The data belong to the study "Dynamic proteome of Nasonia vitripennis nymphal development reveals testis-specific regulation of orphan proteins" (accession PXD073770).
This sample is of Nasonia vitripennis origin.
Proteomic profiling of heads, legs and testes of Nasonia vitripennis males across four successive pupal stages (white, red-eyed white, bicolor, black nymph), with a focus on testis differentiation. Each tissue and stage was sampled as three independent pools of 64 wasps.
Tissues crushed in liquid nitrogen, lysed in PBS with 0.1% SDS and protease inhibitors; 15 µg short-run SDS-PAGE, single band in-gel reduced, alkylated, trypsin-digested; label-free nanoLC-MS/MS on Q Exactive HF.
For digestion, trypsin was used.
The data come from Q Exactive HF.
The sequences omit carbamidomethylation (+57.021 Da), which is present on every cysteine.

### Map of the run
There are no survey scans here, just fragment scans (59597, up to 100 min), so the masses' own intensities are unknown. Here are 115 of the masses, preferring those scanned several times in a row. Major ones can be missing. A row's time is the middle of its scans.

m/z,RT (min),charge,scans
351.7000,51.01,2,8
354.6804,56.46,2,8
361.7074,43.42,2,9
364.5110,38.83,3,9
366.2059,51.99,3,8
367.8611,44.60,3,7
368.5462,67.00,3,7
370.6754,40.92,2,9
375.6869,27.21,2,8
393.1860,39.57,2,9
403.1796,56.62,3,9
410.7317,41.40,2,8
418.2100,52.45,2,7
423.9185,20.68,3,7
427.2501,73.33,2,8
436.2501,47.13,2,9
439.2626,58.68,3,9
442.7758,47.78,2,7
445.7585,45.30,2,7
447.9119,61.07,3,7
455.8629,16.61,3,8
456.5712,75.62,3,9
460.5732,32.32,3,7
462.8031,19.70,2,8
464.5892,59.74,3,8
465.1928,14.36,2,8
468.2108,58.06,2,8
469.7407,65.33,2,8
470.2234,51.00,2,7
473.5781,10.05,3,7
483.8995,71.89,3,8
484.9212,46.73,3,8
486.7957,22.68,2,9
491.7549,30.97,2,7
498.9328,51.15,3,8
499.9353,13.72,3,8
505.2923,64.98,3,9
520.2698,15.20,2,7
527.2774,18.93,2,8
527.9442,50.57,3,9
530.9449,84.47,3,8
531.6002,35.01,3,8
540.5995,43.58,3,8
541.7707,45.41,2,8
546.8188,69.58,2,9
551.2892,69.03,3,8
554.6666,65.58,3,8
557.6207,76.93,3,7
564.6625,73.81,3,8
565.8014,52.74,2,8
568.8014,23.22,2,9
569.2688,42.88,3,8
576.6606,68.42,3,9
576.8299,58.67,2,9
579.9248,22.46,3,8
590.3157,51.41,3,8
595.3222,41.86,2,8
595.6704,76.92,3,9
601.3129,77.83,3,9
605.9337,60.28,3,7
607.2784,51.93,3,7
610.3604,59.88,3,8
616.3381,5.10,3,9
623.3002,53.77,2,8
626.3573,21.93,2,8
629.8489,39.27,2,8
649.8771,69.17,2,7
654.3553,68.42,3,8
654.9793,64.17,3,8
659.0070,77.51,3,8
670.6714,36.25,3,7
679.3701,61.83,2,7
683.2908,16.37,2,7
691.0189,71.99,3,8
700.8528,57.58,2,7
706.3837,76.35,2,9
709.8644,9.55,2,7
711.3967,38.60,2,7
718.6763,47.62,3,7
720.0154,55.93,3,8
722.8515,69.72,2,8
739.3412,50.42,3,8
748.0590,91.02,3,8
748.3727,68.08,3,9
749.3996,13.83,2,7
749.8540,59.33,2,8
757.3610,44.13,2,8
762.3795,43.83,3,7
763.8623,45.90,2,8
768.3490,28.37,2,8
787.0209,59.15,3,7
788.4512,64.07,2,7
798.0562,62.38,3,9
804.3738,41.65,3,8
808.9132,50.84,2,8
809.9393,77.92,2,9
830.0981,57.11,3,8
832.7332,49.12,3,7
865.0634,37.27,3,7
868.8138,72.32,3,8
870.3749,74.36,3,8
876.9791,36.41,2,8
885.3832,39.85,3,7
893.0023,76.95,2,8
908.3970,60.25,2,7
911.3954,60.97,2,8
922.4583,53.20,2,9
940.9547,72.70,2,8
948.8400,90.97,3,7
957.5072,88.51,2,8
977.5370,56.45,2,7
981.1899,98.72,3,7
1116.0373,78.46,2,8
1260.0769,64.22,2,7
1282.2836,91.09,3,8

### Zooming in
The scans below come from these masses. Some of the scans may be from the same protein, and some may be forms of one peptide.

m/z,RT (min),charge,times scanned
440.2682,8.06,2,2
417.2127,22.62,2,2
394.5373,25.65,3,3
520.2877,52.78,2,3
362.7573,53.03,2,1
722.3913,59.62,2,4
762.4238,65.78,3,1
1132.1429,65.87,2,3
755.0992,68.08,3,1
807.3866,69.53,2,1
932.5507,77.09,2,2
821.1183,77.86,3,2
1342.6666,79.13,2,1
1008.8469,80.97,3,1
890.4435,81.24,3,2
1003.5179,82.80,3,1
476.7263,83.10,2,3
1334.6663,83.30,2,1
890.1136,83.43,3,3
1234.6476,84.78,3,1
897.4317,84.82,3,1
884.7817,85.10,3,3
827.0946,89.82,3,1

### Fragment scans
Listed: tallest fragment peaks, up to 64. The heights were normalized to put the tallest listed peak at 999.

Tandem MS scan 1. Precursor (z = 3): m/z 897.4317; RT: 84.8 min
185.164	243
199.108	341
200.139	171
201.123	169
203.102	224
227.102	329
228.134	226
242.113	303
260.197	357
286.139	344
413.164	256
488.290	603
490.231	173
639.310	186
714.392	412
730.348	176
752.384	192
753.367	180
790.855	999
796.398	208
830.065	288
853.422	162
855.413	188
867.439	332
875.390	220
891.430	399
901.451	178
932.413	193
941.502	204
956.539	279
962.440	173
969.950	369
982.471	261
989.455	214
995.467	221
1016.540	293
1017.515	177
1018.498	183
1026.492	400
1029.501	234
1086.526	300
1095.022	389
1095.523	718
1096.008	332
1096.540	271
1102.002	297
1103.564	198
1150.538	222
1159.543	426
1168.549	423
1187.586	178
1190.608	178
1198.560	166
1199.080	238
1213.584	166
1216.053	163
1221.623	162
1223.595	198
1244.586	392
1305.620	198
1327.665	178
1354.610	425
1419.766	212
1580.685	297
Interpretation: TTGLEHLTLEQMLEDNLPEPMLK, carrying a potassium ion in place of a proton (+37.956 Da) at an undetermined site
ID confidence: 0.90
Source protein: Beta-ureidopropionase (100114526, A0A7M7G229)
Ions assigned: y2 +LK 260.197; y4 +PM 488.290; y6 +PE 714.392; y16²⁺ 969.950; y17²⁺ +L 1026.492; y18²⁺ +H 1095.022; y19²⁺ +E 1159.543; y21²⁺ +GL 1244.586; y21³⁺ 830.065; b2 +TT 203.102; b6 639.310; b15²⁺ 875.390; b16²⁺ +N 932.413; b19²⁺ +LPE 1102.002; b20²⁺ +P 1150.538; b21²⁺ +M 1216.053; y10-NH3 1168.549; b3-H2O 242.113; precursor-H2O³⁺ 891.430; y18²⁺ isotope 1095.523

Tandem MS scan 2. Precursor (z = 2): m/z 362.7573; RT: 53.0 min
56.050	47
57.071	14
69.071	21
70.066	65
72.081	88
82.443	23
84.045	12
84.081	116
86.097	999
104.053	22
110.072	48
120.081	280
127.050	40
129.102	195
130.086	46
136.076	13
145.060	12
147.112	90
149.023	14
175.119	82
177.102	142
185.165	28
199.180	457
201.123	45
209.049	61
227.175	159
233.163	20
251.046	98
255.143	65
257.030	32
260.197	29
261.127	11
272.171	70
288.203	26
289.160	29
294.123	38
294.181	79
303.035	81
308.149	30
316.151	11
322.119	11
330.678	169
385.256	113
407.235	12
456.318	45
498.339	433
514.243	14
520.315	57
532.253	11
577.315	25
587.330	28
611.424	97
Interpretation: not identified

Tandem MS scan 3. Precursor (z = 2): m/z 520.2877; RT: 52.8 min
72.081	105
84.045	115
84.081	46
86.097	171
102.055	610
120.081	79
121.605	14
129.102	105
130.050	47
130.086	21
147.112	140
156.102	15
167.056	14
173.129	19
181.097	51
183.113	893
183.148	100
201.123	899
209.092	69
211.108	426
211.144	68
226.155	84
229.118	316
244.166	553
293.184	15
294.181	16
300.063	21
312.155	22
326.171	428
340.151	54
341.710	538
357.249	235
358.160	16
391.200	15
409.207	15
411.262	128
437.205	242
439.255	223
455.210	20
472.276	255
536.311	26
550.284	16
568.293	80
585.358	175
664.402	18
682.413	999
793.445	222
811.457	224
Interpretation: EVEPLDLPK
ID confidence: 0.99
Source protein: Beta-ureidopropionase (100114526, A0A7M7G229)
Ions assigned: y1 +K 147.112; y2 +P 244.166; y3 +L 357.249; y4 +D 472.276; y5 +L 585.358; y5²⁺ 293.184; y6 +P 682.413; y6²⁺ 341.710; y7 +E 811.457; b2 +EV 229.118; b3 +E 358.160; b4 +P 455.210; b5 +L 568.293; y1-H2O 129.102; y1-NH3 130.086; y2-H2O 226.155; y6-H2O 664.402; y7-H2O 793.445; b2-H2O 211.108; b3-H2O 340.151; b4-H2O 437.205; b5-H2O 550.284; a1 102.055; a2 201.123; internal-PL-CO 183.148; internal-PL 211.144; internal-VEP 326.171; internal-VEPL 439.255; internal-PLDLP 536.311; immonium V 72.081; immonium E-H2O 84.045; immonium K-NH3 84.081; immonium L/I 86.097

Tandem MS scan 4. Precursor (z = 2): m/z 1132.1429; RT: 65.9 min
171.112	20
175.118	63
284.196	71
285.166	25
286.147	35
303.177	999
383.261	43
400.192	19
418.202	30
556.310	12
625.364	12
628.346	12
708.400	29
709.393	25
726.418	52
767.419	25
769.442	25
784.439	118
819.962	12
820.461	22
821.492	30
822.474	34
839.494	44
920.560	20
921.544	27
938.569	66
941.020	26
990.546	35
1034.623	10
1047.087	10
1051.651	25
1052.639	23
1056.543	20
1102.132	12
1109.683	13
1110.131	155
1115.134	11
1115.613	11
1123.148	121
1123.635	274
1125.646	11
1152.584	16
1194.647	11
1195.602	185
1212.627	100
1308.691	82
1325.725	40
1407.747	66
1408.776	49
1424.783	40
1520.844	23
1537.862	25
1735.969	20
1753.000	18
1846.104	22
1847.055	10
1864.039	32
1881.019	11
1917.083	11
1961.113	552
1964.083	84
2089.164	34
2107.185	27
Interpretation: VAIVQNTIVLPTTEPIRDQR
ID confidence: 0.98
Source protein: Beta-ureidopropionase (100114526, A0A7M7G229)
Ions assigned: y1 +R 175.118; y2 +Q 303.177; y3 +D 418.202; y6 +PIR 784.439; y10 1212.627; y11 +L 1325.725; y12 +V 1424.783; y13 +I 1537.862; y13²⁺ 769.442; y14²⁺ +T 819.962; y16 +QN 1881.019; y16²⁺ 941.020; y17²⁺ +V 990.546; y18²⁺ +I 1047.087; b2 +VA 171.112; b3 +I 284.196; b4 +V 383.261; b6 +QN 625.364; b7 +T 726.418; b8 +I 839.494; b9 +V 938.569; b10 +L 1051.651; b17 1846.104; b18 +D 1961.113; b19 +Q 2089.164; y2-H2O 285.166; y2-NH3 286.147; y3-H2O 400.192; y6-NH3 767.419; y10-NH3 1195.602; y11-NH3 1308.691; y12-NH3 1407.747; y13-NH3 1520.844; b7-H2O 708.400; b7-NH3 709.393; b8-H2O 821.492; b8-NH3 822.474; b9-H2O 920.560; b9-NH3 921.544; b10-NH3 1034.623; precursor-H2O²⁺ 1123.148; precursor-NH3²⁺ 1123.635; y14²⁺ isotope 820.461

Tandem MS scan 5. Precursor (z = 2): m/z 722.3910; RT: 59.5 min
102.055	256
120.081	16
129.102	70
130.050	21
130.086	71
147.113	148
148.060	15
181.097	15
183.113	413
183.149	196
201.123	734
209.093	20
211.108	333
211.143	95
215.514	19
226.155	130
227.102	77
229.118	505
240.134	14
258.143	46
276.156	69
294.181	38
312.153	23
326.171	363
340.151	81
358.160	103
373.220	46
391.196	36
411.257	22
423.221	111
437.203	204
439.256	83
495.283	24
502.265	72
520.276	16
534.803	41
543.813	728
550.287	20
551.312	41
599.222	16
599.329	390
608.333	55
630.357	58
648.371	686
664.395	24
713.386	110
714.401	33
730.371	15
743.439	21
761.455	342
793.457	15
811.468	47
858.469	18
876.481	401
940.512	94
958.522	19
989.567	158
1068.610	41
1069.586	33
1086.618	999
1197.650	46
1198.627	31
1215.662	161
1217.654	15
Relative to scan 3, the neutral mass is about 404.21 Da heavier. Shared peaks include that scan's b2, b3 and y1. Moved by the same mass, divided by the ion's charge: scan 3's y2 to 648.371 (y5 here), y3 to 761.455 (y6 here), y4 to 876.481 (y7 here), y5 to 989.567 (y8 here), y5²⁺ to 495.283 (y8²⁺ here).
Interpretation: EVEPLDLPKFEK
ID confidence: 0.99
Source protein: Beta-ureidopropionase (100114526, A0A7M7G229)
Ions assigned: y1 +K 147.113; y2 +E 276.156; y3 +F 423.221; y5 +PK 648.371; y6 +L 761.455; y7 +D 876.481; y8 +L 989.567; y8²⁺ 495.283; y9 +P 1086.618; y9²⁺ 543.813; y10 +E 1215.662; y10²⁺ 608.333; b2 +EV 229.118; b3 +E 358.160; y1-H2O 129.102; y1-NH3 130.086; y2-H2O 258.143; y5-H2O 630.357; y6-H2O 743.439; y7-H2O 858.469; y9-H2O 1068.610; y9-NH3 1069.586; y9-H2O²⁺ 534.803; y10-H2O 1197.650; y10-NH3 1198.627; y10-H2O²⁺ 599.329; b2-H2O 211.108; b3-H2O 340.151; b4-H2O 437.203; b5-H2O 550.287; a1 102.055; a2 201.123; precursor-H2O²⁺ 713.386; internal-PL-CO 183.149; internal-EP-H2O 209.093; internal-PL 211.143; internal-PK 226.155; internal-EP 227.102; internal-VEP 326.171; internal-PKF 373.220; internal-VEPL 439.256; internal-PKFE 502.265; immonium F 120.081

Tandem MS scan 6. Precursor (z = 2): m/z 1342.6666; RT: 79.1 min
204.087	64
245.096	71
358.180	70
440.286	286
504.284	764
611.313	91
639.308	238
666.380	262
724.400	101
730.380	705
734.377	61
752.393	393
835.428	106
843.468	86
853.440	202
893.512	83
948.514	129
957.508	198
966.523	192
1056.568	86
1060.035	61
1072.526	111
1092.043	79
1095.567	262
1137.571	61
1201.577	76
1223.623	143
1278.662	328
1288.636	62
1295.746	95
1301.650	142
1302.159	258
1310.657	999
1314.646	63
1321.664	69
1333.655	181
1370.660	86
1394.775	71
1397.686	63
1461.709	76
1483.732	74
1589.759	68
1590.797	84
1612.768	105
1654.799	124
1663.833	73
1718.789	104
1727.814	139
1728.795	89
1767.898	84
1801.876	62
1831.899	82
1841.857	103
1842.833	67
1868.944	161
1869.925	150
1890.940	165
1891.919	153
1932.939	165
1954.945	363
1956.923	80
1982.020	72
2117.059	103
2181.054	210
Interpretation: TTGLEHLTLEQM(ox)LEDNLPEPM(ox)LK
ID confidence: 0.99
Source protein: Beta-ureidopropionase (100114526, A0A7M7G229)
Ions assigned: y4 504.284; y6 +PE 730.380; y7 +L 843.468; y8 +N 957.508; y9 +D 1072.526; y10 +E 1201.577; y11 +L 1314.646; y12 +M(ox) 1461.709; y13 +Q 1589.759; y14 +E 1718.789; y15 +L 1831.899; y16 +T 1932.939; y18²⁺ +HL 1092.043; b6 639.308; b7 +L 752.393; b8 +T 853.440; b9 +L 966.523; b10 +E 1095.567; b11 +Q 1223.623; b12 +M(ox) 1370.660; b13 +L 1483.732; b14 +E 1612.768; b15 +D 1727.814; b16 +N 1841.857; b17 +L 1954.945; b19 +PE 2181.054; y4-CH4SO 440.286; y6-CH4SO 666.380; y8-CH4SO 893.512; y10-CH4SO 1137.571; y14-CH4SO 1654.799; y17-CH4SO 1982.020; y18-CH4SO²⁺ 1060.035; b7-H2O 734.377; b8-H2O 835.428; b9-H2O 948.514; b17-CH4SO 1890.940; a6 611.313; a7 724.400; precursor-CH4SO²⁺ 1310.657; precursor-H2O²⁺ 1333.655; internal-PM(ox) 245.096; internal-PM(ox)L 358.180

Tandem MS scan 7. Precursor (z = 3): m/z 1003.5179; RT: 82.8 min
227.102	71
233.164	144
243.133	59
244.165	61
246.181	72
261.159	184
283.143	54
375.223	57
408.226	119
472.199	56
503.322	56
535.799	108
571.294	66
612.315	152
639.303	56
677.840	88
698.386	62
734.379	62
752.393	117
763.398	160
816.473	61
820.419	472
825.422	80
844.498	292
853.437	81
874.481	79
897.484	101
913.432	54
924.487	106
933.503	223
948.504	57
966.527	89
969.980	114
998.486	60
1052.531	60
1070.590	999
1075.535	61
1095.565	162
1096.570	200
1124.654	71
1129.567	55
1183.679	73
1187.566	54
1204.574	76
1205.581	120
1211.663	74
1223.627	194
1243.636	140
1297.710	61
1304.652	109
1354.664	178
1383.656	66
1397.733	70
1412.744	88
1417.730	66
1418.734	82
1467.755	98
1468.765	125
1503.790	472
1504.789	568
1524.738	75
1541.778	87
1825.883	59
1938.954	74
Compared with scan 6, the neutral mass is about 324.21 Da heavier. Shared peaks include scan 6's b6, b7, b8, b9, b10 and b11.
Interpretation: TTGLEHLTLEQMLEDNLPEPMLKEVK
ID confidence: 0.99
Source protein: Beta-ureidopropionase (100114526, A0A7M7G229)
Ions assigned: y2 +VK 246.181; y3 +E 375.223; y4 +K 503.322; y7 +PML 844.498; y9 +PE 1070.590; y9²⁺ 535.799; y10 +L 1183.679; y11 +N 1297.710; y12 +D 1412.744; y13 +E 1541.778; b6 639.303; b7 +L 752.393; b8 +T 853.437; b9 +L 966.527; b10 +E 1095.565; b11 +Q 1223.627; b11²⁺ 612.315; b12 +M 1354.664; b12²⁺ 677.840; b13 +L 1467.755; b13²⁺ 734.379; b16 +EDN 1825.883; b16²⁺ 913.432; b17 +L 1938.954; b17²⁺ 969.980; y13-NH3 1524.738; b9-H2O 948.504; internal-PE 227.102; internal-LE 243.133; internal-PMLKEV 698.386; b10 isotope 1096.570; b13 isotope 1468.765

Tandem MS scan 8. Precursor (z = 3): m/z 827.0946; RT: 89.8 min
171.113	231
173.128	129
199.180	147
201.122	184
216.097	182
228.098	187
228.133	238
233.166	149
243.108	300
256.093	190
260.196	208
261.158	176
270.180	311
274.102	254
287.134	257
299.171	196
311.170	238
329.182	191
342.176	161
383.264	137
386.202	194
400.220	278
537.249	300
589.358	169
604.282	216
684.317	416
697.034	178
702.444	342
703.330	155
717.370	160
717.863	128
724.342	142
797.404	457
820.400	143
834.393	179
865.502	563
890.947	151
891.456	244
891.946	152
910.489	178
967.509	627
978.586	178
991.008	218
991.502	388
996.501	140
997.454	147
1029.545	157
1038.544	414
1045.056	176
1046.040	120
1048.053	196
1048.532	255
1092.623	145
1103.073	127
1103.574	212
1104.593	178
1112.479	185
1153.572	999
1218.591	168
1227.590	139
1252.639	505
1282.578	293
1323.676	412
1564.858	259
Interpretation: DGTFELNHPFDLNLYLDTILK selected as M+1
ID confidence: 0.90
Source protein: GP-PDE domain-containing protein (A0A7M7Q1E5)
Ions assigned: y2 +LK 260.196; y5 +DTI 589.358; y6 +L 702.444; y7 +Y 865.502; y8 +L 978.586; y9 +N 1092.623; y13 1564.858; y17²⁺ 1029.545; y18²⁺ +F 1103.073; b3 +DGT 274.102; b3-H2O 256.093; y18²⁺ isotope 1103.574

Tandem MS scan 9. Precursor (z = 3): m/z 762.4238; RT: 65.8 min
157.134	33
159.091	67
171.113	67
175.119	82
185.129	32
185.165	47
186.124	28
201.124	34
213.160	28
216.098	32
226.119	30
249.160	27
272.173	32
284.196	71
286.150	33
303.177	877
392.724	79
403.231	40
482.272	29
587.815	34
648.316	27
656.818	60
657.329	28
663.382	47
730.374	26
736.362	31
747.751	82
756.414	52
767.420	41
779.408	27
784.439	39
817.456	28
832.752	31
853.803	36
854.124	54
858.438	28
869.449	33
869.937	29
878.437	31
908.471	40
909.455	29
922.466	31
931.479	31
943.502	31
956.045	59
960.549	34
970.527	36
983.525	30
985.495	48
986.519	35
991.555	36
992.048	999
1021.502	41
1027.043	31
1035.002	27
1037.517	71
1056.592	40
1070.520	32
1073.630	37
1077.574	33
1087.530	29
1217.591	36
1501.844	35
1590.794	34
Interpretation: unidentified

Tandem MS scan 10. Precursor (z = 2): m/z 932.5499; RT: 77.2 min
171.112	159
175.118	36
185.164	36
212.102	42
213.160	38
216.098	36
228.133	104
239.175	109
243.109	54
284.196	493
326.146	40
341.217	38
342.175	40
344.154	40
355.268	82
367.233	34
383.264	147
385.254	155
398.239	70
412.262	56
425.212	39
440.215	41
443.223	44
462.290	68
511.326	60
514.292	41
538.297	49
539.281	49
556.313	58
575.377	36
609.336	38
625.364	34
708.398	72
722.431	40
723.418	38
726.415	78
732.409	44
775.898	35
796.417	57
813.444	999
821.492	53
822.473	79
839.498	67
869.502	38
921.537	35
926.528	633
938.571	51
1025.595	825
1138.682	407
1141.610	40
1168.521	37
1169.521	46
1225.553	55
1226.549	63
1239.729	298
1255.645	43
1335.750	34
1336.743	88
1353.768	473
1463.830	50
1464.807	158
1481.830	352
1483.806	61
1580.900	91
Compared with scan 4, this peptide measures about 399.19 Da lighter. Recurring here: scan 4's b2, b3, b4, b6, b7, b8, b9 and y1. Moved by the same mass: scan 4's y6 to 385.254 (y3 here), y10 to 813.444 (y7 here), y11 to 926.528 (y8 here), y12 to 1025.595 (y9 here), y13 to 1138.682 (y10 here).
Interpretation: VAIVQNTIVLPTTEPIR
ID confidence: 0.99
Source protein: Beta-ureidopropionase (100114526, A0A7M7G229)
Ions assigned: y1 +R 175.118; y3 +PI 385.254; y4 +E 514.292; y7 +PTT 813.444; y8 +L 926.528; y9 +V 1025.595; y10 +I 1138.682; y11 +T 1239.729; y12 +N 1353.768; y13 +Q 1481.830; y14 +V 1580.900; b2 +VA 171.112; b3 +I 284.196; b4 +V 383.264; b5 +Q 511.326; b6 +N 625.364; b7 +T 726.415; b8 +I 839.498; b9 +V 938.571; y7-NH3 796.417; y12-H2O 1335.750; y12-NH3 1336.743; y13-H2O 1463.830; y13-NH3 1464.807; y13-H2O²⁺ 732.409; b7-H2O 708.398; b8-H2O 821.492; b8-NH3 822.473; b9-NH3 921.537; a4 355.268; internal-IV-CO 185.164; internal-IV 213.160; internal-NT 216.098; internal-VQ 228.133; internal-QN 243.109; internal-QNT-H2O 326.146; internal-IVQ 341.217; internal-VQN 342.175; internal-QNT 344.154; internal-VQNT 443.223

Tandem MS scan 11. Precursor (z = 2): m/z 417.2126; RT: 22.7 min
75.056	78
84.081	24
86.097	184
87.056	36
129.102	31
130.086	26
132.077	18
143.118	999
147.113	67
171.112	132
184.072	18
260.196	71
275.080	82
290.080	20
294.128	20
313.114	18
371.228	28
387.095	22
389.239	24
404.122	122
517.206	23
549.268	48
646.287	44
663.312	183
Interpretation: GINCELK
ID confidence: 0.99
Source protein: Beta-ureidopropionase (100114526, A0A7M7G229)
Ions assigned: y1 +K 147.113; y2 +L 260.196; y3 +E 389.239; y4 +C 549.268; y5 +N 663.312; b2 +GI 171.112; y1-H2O 129.102; y1-NH3 130.086; y3-H2O 371.228; y5-NH3 646.287; a2 143.118; internal-NC 275.080; internal-CE 290.080; internal-NCE 404.122; internal-INCE 517.206; immonium K-NH3 84.081; immonium L/I 86.097; immonium N 87.056

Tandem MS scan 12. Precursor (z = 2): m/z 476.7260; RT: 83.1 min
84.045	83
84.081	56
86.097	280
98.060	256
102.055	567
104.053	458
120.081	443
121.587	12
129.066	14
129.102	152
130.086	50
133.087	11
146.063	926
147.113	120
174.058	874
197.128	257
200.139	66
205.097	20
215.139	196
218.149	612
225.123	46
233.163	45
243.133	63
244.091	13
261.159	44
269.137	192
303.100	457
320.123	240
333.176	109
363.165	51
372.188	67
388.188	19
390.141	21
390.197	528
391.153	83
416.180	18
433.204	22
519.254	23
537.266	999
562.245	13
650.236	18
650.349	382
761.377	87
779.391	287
Interpretation: (ac)-MEIFGDAK
ID confidence: 0.99
Source protein: Beta-ureidopropionase (100114526, A0A7M7G229)
Ions assigned: y1 +K 147.113; y2 +A 218.149; y3 +D 333.176; y4 +G 390.197; y5 +F 537.266; y5²⁺ 269.137; y6 +I 650.349; y7 +E 779.391; b1 +(ac)-M 174.058; b2 +E 303.100; b3 +I 416.180; y1-H2O 129.102; y1-NH3 130.086; y2-H2O 200.139; y4-H2O 372.188; y5-H2O 519.254; y7-H2O 761.377; a1 146.063; a3 388.188; internal-FG 205.097; internal-EI-CO 215.139; internal-EI-H2O 225.123; internal-IF-CO 233.163; internal-EI 243.133; internal-GDA 244.091; internal-IF 261.159; internal-FGD 320.123; internal-IFGD 433.204; immonium E-H2O 84.045; immonium K-NH3 84.081; immonium L/I 86.097; immonium E 102.055; immonium M 104.053; immonium F 120.081

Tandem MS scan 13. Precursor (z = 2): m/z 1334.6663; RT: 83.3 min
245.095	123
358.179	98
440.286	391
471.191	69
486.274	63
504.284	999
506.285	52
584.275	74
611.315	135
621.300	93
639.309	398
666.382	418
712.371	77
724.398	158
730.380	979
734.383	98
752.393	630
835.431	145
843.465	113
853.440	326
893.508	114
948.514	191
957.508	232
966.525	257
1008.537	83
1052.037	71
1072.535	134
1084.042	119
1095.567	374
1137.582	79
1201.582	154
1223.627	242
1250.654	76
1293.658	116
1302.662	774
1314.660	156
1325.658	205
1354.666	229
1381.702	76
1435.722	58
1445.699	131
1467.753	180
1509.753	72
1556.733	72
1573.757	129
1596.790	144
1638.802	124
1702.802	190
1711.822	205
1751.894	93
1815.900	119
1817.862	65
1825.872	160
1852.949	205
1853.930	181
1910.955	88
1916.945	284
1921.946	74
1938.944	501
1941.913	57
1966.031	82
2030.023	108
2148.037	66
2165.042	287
Against scan 6, this peptide measures about 16.00 Da lighter. Recurring here: that scan's b11, y4, y6, y7, y8, y9, y10 and y11. Shifted by that mass: that scan's b12 to 1354.666, b13 to 1467.753, b14 to 1596.790, b15 to 1711.822, b16 to 1825.872.
Interpretation: TTGLEHLTLEQMLEDNLPEPM(ox)LK
ID confidence: 0.99
Source protein: Beta-ureidopropionase (100114526, A0A7M7G229)
Ions assigned: y4 504.284; y6 +PE 730.380; y7 +L 843.465; y8 +N 957.508; y9 +D 1072.535; y10 +E 1201.582; y11 +L 1314.660; y12 +M 1445.699; y13 +Q 1573.757; y14 +E 1702.802; y15 +L 1815.900; y16 +T 1916.945; y17 +L 2030.023; y18²⁺ +H 1084.042; b6 639.309; b7 +L 752.393; b8 +T 853.440; b9 +L 966.525; b10 +E 1095.567; b11 +Q 1223.627; b12 +M 1354.666; b13 +L 1467.753; b13²⁺ 734.383; b14 +E 1596.790; b15 +D 1711.822; b16 +N 1825.872; b17 +L 1938.944; b19 +PE 2165.042; y4-CH4SO 440.286; y4-H2O 486.274; y6-CH4SO 666.382; y6-H2O 712.371; y8-CH4SO 893.508; y9-CH4SO 1008.537; y10-CH4SO 1137.582; y12-CH4SO 1381.702; y13-CH4SO 1509.753; y13-NH3 1556.733; y14-CH4SO 1638.802; y15-CH4SO 1751.894; y17-CH4SO 1966.031; y18-CH4SO²⁺ 1052.037; b6-H2O 621.300; b8-H2O 835.431; b9-H2O 948.514; a6 611.315; a7 724.398; a17 1910.955; precursor-CH4SO²⁺ 1302.662; precursor-H2O²⁺ 1325.658; internal-PM(ox) 245.095; internal-PM(ox)L 358.179; internal-PEPM(ox) 471.191; internal-PEPM(ox)L 584.275

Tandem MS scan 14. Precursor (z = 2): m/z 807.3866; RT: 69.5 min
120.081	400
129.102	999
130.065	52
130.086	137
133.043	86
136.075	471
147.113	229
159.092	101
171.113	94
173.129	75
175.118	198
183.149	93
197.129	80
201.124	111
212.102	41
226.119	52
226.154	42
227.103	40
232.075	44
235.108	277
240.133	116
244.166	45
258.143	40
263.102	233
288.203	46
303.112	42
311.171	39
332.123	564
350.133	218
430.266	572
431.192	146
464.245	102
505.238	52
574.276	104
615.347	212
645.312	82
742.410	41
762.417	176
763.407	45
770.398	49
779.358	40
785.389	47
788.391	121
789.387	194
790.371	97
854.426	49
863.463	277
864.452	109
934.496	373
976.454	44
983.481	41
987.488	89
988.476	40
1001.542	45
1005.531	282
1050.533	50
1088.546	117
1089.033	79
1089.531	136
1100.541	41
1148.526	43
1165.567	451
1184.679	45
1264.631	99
Interpretation: DFSVCAATFGQPSVK
ID confidence: 0.99
Source protein: GP-PDE domain-containing protein (A0A7M7Q1E5)
Ions assigned: y1 +K 147.113; y4 +PSV 430.266; y6 +GQ 615.347; y7 +F 762.417; y8 +T 863.463; y9 +A 934.496; y10 +A 1005.531; y11 +C 1165.567; y12 +V 1264.631; b2 +DF 263.102; b3 +S 350.133; y1-H2O 129.102; y1-NH3 130.086; y11-NH3 1148.526; y11-H2O²⁺ 574.276; b3-H2O 332.123; b4-H2O 431.192; a2 235.108; internal-QP 226.119; internal-CA 232.075; internal-CAA 303.112; immonium F 120.081; immonium C(cam) 133.043

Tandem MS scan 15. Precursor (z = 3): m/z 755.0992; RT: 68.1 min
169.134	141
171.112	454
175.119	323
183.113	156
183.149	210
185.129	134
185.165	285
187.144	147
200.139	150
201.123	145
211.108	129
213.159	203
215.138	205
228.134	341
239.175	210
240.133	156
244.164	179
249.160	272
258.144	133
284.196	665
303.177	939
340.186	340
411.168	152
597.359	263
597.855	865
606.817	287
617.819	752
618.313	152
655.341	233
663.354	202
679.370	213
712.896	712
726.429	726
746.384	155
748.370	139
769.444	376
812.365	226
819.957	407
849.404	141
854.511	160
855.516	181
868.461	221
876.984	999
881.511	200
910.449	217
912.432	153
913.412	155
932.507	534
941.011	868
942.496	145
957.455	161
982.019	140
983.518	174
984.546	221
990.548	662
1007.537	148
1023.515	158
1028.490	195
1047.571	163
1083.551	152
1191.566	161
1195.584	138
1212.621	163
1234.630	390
Same neutral mass as scan 4, at another charge, but 2 min later. Recurring here: that scan's b3, y1, y2, y10, y13²⁺, y14²⁺, y16²⁺ and y17²⁺.
Interpretation: VAIVQNTIVLPTTEPIRDQR
ID confidence: 0.99
Source protein: Beta-ureidopropionase (100114526, A0A7M7G229)
Ions assigned: y1 +R 175.119; y2 +Q 303.177; y10 1212.621; y10²⁺ 606.817; y11²⁺ +L 663.354; y12²⁺ +V 712.896; y13²⁺ +I 769.444; y14²⁺ +T 819.957; y15²⁺ +N 876.984; y16²⁺ +Q 941.011; y17²⁺ +V 990.548; b2 +VA 171.112; b3 +I 284.196; y10-NH3 1195.584; y15-NH3²⁺ 868.461; y16-NH3²⁺ 932.507; y17-NH3²⁺ 982.019; internal-AI 185.129; internal-IV-CO 185.165; internal-TI-CO 187.144; internal-VQ-CO 200.139; internal-IV 213.159; internal-TI 215.138; internal-VQ 228.134; internal-EPI 340.186

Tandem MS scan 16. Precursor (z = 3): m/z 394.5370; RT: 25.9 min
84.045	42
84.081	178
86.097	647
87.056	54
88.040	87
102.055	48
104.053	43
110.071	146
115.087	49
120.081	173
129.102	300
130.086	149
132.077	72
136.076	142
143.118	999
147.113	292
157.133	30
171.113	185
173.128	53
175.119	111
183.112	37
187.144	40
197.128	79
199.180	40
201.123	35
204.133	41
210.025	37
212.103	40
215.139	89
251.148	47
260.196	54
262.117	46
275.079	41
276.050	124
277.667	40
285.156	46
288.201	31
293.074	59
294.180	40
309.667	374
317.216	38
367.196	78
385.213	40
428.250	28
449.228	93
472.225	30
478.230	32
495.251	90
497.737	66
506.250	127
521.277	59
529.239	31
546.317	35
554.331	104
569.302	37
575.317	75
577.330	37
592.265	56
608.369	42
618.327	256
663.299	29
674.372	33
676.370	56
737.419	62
Relative to scan 11, this peptide measures about 348.18 Da heavier. Recurring here: scan 11's b2 and y1. Moved by the same mass: scan 11's y2 to 608.369 (y5 here), y3 to 737.419 (y6 here).
Interpretation: GINCELKGYK
ID confidence: 0.99
Source protein: Beta-ureidopropionase (100114526, A0A7M7G229)
Ions assigned: y1 +K 147.113; y3 +GY 367.196; y5 +LK 608.369; y6 +E 737.419; y7²⁺ +C 449.228; y8²⁺ +N 506.250; b2 +GI 171.113; b3 +N 285.156; y1-H2O 129.102; y1-NH3 130.086; y8-NH3²⁺ 497.737; a2 143.118; internal-NC 275.079; internal-ELKG 428.250; immonium E-H2O 84.045; immonium K-NH3 84.081; immonium L/I 86.097; immonium N 87.056; immonium E 102.055; immonium Y 136.076

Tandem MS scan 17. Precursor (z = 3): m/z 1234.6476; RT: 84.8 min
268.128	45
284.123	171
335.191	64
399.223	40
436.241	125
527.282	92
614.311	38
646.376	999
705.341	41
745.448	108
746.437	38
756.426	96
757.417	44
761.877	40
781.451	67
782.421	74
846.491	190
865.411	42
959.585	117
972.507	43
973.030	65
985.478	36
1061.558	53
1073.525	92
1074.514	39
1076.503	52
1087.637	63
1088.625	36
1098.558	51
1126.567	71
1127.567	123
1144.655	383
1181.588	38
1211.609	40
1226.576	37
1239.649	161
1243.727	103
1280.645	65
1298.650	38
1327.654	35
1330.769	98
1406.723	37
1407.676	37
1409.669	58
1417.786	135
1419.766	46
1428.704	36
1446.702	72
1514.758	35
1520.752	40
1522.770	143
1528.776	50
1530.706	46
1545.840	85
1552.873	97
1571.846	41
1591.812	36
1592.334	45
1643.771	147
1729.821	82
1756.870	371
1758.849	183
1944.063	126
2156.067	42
Interpretation: SFPGEPPNHIGFSYILPSTLQSSVGQLTVPITSTK selected as M+2
ID confidence: 0.90
Source protein: GP-PDE domain-containing protein (A0A7M7Q1E5)
Ions assigned: y3 +STK 335.191; y4 +T 436.241; y6 +PI 646.376; y7 +V 745.448; y8 +T 846.491; y9 +L 959.585; y10 +Q 1087.637; y11 +G 1144.655; y12 +V 1243.727; y13 +S 1330.769; y14 +S 1417.786; y15 +Q 1545.840; y19 1944.063; b10 1076.503; b14 1530.706; b15 +I 1643.771; b16 +L 1756.870; b25-NH3²⁺ 1298.650; internal-PGE 284.123; internal-LPST 399.223; internal-PSTLQ 527.282; internal-PSTLQS 614.311

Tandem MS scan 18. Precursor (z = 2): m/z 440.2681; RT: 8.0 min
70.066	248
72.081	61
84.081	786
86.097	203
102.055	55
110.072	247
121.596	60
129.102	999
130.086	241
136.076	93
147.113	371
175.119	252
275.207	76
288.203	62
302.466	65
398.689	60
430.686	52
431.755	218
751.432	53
Interpretation: unidentified

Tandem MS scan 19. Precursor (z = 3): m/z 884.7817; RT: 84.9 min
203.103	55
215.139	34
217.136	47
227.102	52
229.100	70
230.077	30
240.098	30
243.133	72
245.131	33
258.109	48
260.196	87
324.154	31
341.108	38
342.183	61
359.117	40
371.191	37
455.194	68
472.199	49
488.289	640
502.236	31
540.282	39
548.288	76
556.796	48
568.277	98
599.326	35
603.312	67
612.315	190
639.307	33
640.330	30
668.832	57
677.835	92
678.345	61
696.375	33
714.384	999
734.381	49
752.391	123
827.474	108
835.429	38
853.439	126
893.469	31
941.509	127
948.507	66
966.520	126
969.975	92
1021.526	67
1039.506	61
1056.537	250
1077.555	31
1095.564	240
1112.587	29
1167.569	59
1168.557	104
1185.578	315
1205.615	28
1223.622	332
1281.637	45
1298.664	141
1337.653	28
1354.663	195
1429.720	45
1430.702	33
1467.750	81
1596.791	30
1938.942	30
Relative to scan 13, the neutral mass is about 15.99 Da lighter. The peaks in common include that scan's b9, b10, b11, b12, b13, b13²⁺, b14 and b17. Shifted by that mass: scan 13's y4 to 488.289, y6 to 714.384, y7 to 827.474, y8 to 941.509, y9 to 1056.537.
Interpretation: TTGLEHLTLEQMLEDNLPEPMLK
ID confidence: 0.99
Source protein: Beta-ureidopropionase (100114526, A0A7M7G229)
Ions assigned: y2 +LK 260.196; y4 +PM 488.289; y6 +PE 714.384; y7 +L 827.474; y8 +N 941.509; y9 +D 1056.537; y10 +E 1185.578; y11 +L 1298.664; b2 +TT 203.103; b6 639.307; b7 +L 752.391; b8 +T 853.439; b9 +L 966.520; b10 +E 1095.564; b10²⁺ 548.288; b11 +Q 1223.622; b11²⁺ 612.315; b12 +M 1354.663; b12²⁺ 677.835; b13 +L 1467.750; b13²⁺ 734.381; b14 +E 1596.791; b17 +DNL 1938.942; b17²⁺ 969.975; y5-H2O 599.326; y6-H2O 696.375; y9-NH3 1039.506; y10-H2O 1167.569; y10-NH3 1168.557; y11-NH3 1281.637; b8-H2O 835.429; b9-H2O 948.507; b10-H2O 1077.555; b11-H2O 1205.615; b11-H2O²⁺ 603.312; b12-H2O²⁺ 668.832; internal-LT 215.139; internal-ML-CO 217.136; internal-PE 227.102; internal-PM 229.100; internal-DN 230.077; internal-EQ-H2O 240.098; internal-LE 243.133; internal-ML 245.131; internal-EQ 258.109; internal-PEP 324.154; internal-EDN-H2O 341.108; internal-PML 342.183; internal-EDN 359.117; internal-LEQ 371.191; internal-PEPM 455.194; internal-LEDN 472.199; internal-PEPML 568.277

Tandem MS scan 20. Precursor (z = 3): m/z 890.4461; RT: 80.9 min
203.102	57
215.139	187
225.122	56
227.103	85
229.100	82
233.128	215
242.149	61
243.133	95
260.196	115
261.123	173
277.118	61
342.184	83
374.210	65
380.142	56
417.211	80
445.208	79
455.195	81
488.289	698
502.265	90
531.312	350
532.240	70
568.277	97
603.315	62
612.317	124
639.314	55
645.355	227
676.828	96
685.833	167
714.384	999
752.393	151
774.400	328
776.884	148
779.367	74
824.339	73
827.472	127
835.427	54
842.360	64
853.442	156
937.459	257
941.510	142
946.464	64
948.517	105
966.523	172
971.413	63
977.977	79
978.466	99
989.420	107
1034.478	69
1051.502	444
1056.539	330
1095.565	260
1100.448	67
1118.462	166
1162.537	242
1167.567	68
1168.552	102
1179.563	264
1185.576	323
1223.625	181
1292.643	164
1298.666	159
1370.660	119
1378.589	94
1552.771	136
Interpretation: TTGLEHLTLEQM(ox)LEDNLPEPMLK selected as M+1
ID confidence: 0.99
Source protein: Beta-ureidopropionase (100114526, A0A7M7G229)
Ions assigned: y2 +LK 260.196; y4 +PM 488.289; y6 +PE 714.384; y7 +L 827.472; y8 +N 941.510; y9 +D 1056.539; y10 +E 1185.576; y11 +L 1298.666; b2 +TT 203.102; b6 639.314; b7 +L 752.393; b8 +T 853.442; b9 +L 966.523; b10 +E 1095.565; b11 +Q 1223.625; b11²⁺ 612.317; b12 +M(ox) 1370.660; b12²⁺ 685.833; b17²⁺ 977.977; y3-NH3 374.210; y10-H2O 1167.567; y10-NH3 1168.552; b8-H2O 835.427; b9-H2O 948.517; b11-H2O²⁺ 603.315; b12-H2O²⁺ 676.828; internal-LT 215.139; internal-LE-H2O 225.122; internal-PE 227.103; internal-PM 229.100; internal-LE 243.133; internal-PML 342.184; internal-PEPM 455.195; internal-PEPML 568.277

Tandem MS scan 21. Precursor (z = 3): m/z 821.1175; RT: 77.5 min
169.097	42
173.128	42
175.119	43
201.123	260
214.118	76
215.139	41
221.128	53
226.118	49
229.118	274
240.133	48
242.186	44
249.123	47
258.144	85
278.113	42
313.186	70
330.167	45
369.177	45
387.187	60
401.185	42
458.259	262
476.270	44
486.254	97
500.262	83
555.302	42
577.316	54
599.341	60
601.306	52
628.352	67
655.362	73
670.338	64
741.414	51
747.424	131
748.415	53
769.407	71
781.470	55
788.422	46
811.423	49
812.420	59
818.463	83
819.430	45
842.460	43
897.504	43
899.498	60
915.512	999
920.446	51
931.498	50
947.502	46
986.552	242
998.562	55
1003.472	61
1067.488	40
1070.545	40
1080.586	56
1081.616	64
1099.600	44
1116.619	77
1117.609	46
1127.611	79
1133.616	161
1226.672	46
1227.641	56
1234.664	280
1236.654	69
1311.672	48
Interpretation: not identified
Several fragments fit a peptide of similar m/z: VETGVLKPGM(ox)VVTFAPAGLTTEVK, charge 3, m/z 820.78; its peaks: b2 229.118; b3 330.167; b4 387.187; y4 476.270; b5 486.254; y5 577.316; b6 599.341; y7 747.424; y8 818.463; y9 915.512; y10 986.552; b11 1127.611; y11 1133.616; y12 1234.664

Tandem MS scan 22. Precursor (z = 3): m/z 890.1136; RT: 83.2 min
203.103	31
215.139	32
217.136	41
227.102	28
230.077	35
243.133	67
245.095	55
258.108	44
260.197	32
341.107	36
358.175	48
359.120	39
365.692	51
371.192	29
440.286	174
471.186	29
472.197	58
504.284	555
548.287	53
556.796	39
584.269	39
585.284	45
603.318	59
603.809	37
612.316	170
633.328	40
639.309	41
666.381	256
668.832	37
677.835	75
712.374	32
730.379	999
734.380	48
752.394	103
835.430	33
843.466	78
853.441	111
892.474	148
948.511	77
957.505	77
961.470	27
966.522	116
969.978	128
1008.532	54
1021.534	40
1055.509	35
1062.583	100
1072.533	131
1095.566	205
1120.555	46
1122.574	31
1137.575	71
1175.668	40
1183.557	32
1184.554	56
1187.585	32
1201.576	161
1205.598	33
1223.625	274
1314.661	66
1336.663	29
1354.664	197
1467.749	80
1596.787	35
Same neutral mass as scan 13, in a different charge state and at about the same time. The peaks in common include that scan's b14, y4, y6, y7, y8, y9, y10 and y11.
Interpretation: TTGLEHLTLEQMLEDNLPEPM(ox)LK
ID confidence: 0.99
Source protein: Beta-ureidopropionase (100114526, A0A7M7G229)
Ions assigned: y2 +LK 260.197; y4 +PM(ox) 504.284; y5 +E 633.328; y6 +P 730.379; y6²⁺ 365.692; y7 +L 843.466; y8 +N 957.505; y9 +D 1072.533; y10 +E 1201.576; y11 +L 1314.661; b2 +TT 203.103; b6 639.309; b7 +L 752.394; b8 +T 853.441; b9 +L 966.522; b10 +E 1095.566; b10²⁺ 548.287; b11 +Q 1223.625; b11²⁺ 612.316; b12 +M 1354.664; b12²⁺ 677.835; b13 +L 1467.749; b13²⁺ 734.380; b14 +E 1596.787; b17²⁺ +DNL 969.978; y4-CH4SO 440.286; y6-CH4SO 666.381; y6-H2O 712.374; y9-CH4SO 1008.532; y9-NH3 1055.509; y10-CH4SO 1137.575; y10-H2O 1183.557; y10-NH3 1184.554; b8-H2O 835.430; b9-H2O 948.511; b12-H2O 1336.663; b12-H2O²⁺ 668.832; b17-NH3²⁺ 961.470; internal-LT 215.139; internal-PE 227.102; internal-DN 230.077; internal-LE 243.133; internal-PM(ox) 245.095; internal-EQ 258.108; internal-EDN-H2O 341.107; internal-EDN 359.120; internal-LEQ 371.192

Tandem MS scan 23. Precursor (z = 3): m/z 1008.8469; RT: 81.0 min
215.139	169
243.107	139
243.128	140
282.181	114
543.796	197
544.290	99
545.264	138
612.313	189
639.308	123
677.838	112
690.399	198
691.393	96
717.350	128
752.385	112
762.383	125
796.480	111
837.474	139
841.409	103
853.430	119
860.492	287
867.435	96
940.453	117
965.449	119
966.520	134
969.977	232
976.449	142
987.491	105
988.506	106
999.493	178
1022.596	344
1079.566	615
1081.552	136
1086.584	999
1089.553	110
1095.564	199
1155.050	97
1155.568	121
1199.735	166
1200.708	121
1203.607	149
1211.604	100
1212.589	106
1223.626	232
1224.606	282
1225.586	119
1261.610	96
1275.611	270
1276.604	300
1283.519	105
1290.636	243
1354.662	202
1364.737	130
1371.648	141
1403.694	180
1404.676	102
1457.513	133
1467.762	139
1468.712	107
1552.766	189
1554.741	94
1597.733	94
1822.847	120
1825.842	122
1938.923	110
Relative to scan 7, the neutral mass is about 15.99 Da heavier. The peaks in common include scan 7's b10, b11, b11²⁺, b12, b12²⁺, b13, b17 and b17²⁺. Shifted by that mass, divided by the ion's charge: that scan's y7 to 860.492, y9 to 1086.584, y9²⁺ to 543.796.
Interpretation: TTGLEHLTLEQMLEDNLPEPM(ox)LKEVK
ID confidence: 0.90
Source protein: Beta-ureidopropionase (100114526, A0A7M7G229)
Ions assigned: y7 860.492; y9 +PE 1086.584; y9²⁺ 543.796; b6 639.308; b7 +L 752.385; b8 +T 853.430; b9 +L 966.520; b10 +E 1095.564; b11 +Q 1223.626; b11²⁺ 612.313; b12 +M 1354.662; b12²⁺ 677.838; b13 +L 1467.762; b16 +EDN 1825.842; b17 +L 1938.923; b17²⁺ 969.977; b22²⁺ 1261.610; y12-CH4SO 1364.737

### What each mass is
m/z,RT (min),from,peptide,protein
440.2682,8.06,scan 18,unlabelled,-
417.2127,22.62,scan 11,GINCELK,Beta-ureidopropionase (A0A7M7G229)
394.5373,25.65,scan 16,GINCELKGYK,Beta-ureidopropionase (A0A7M7G229)
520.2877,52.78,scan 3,EVEPLDLPK,Beta-ureidopropionase (A0A7M7G229)
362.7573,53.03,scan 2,unlabelled,-
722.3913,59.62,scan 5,EVEPLDLPKFEK,Beta-ureidopropionase (A0A7M7G229)
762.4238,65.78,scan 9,unlabelled,-
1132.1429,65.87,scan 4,VAIVQNTIVLPTTEPIRDQR,Beta-ureidopropionase (A0A7M7G229)
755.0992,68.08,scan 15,VAIVQNTIVLPTTEPIRDQR,Beta-ureidopropionase (A0A7M7G229)
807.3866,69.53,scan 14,DFSVCAATFGQPSVK,GP-PDE domain-containing protein (A0A7M7Q1E5)
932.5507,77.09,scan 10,VAIVQNTIVLPTTEPIR,Beta-ureidopropionase (A0A7M7G229)
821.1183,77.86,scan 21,unlabelled,-
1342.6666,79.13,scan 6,TTGLEHLTLEQM(ox)LEDNLPEPM(ox)LK,Beta-ureidopropionase (A0A7M7G229)
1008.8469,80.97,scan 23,TTGLEHLTLEQMLEDNLPEPM(ox)LKEVK,Beta-ureidopropionase (A0A7M7G229)
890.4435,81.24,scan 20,TTGLEHLTLEQM(ox)LEDNLPEPMLK selected as M+1,Beta-ureidopropionase (A0A7M7G229)
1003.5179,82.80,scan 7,TTGLEHLTLEQMLEDNLPEPMLKEVK,Beta-ureidopropionase (A0A7M7G229)
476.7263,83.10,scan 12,(ac)-MEIFGDAK,Beta-ureidopropionase (A0A7M7G229)
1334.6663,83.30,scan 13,TTGLEHLTLEQMLEDNLPEPM(ox)LK,Beta-ureidopropionase (A0A7M7G229)
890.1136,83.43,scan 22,TTGLEHLTLEQMLEDNLPEPM(ox)LK,Beta-ureidopropionase (A0A7M7G229)
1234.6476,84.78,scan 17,SFPGEPPNHIGFSYILPSTLQSSVGQLTVPITSTK selected as M+2,GP-PDE domain-containing protein (A0A7M7Q1E5)
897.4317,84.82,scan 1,"TTGLEHLTLEQMLEDNLPEPMLK, carrying a potassium ion in place of a proton (+37.956 Da) at an undetermined site",Beta-ureidopropionase (A0A7M7G229)
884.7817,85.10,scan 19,TTGLEHLTLEQMLEDNLPEPMLK,Beta-ureidopropionase (A0A7M7G229)
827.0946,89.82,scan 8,DGTFELNHPFDLNLYLDTILK selected as M+1,GP-PDE domain-containing protein (A0A7M7Q1E5)

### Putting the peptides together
- Scans 1, 3, 4, 5, 6, 7, 10, 11, 12, 13, 15, 16, 19, 20, 22 and 23: 9 peptides of Beta-ureidopropionase (100114526, A0A7M7G229). These scans cover residues 1-34, 41-62 and 79-98 of its 388 residues.
- Scans 8, 14 and 17: 3 peptides of GP-PDE domain-containing protein (A0A7M7Q1E5). These scans cover residues 306-340, 550-570 and 788-802 of its 822 residues.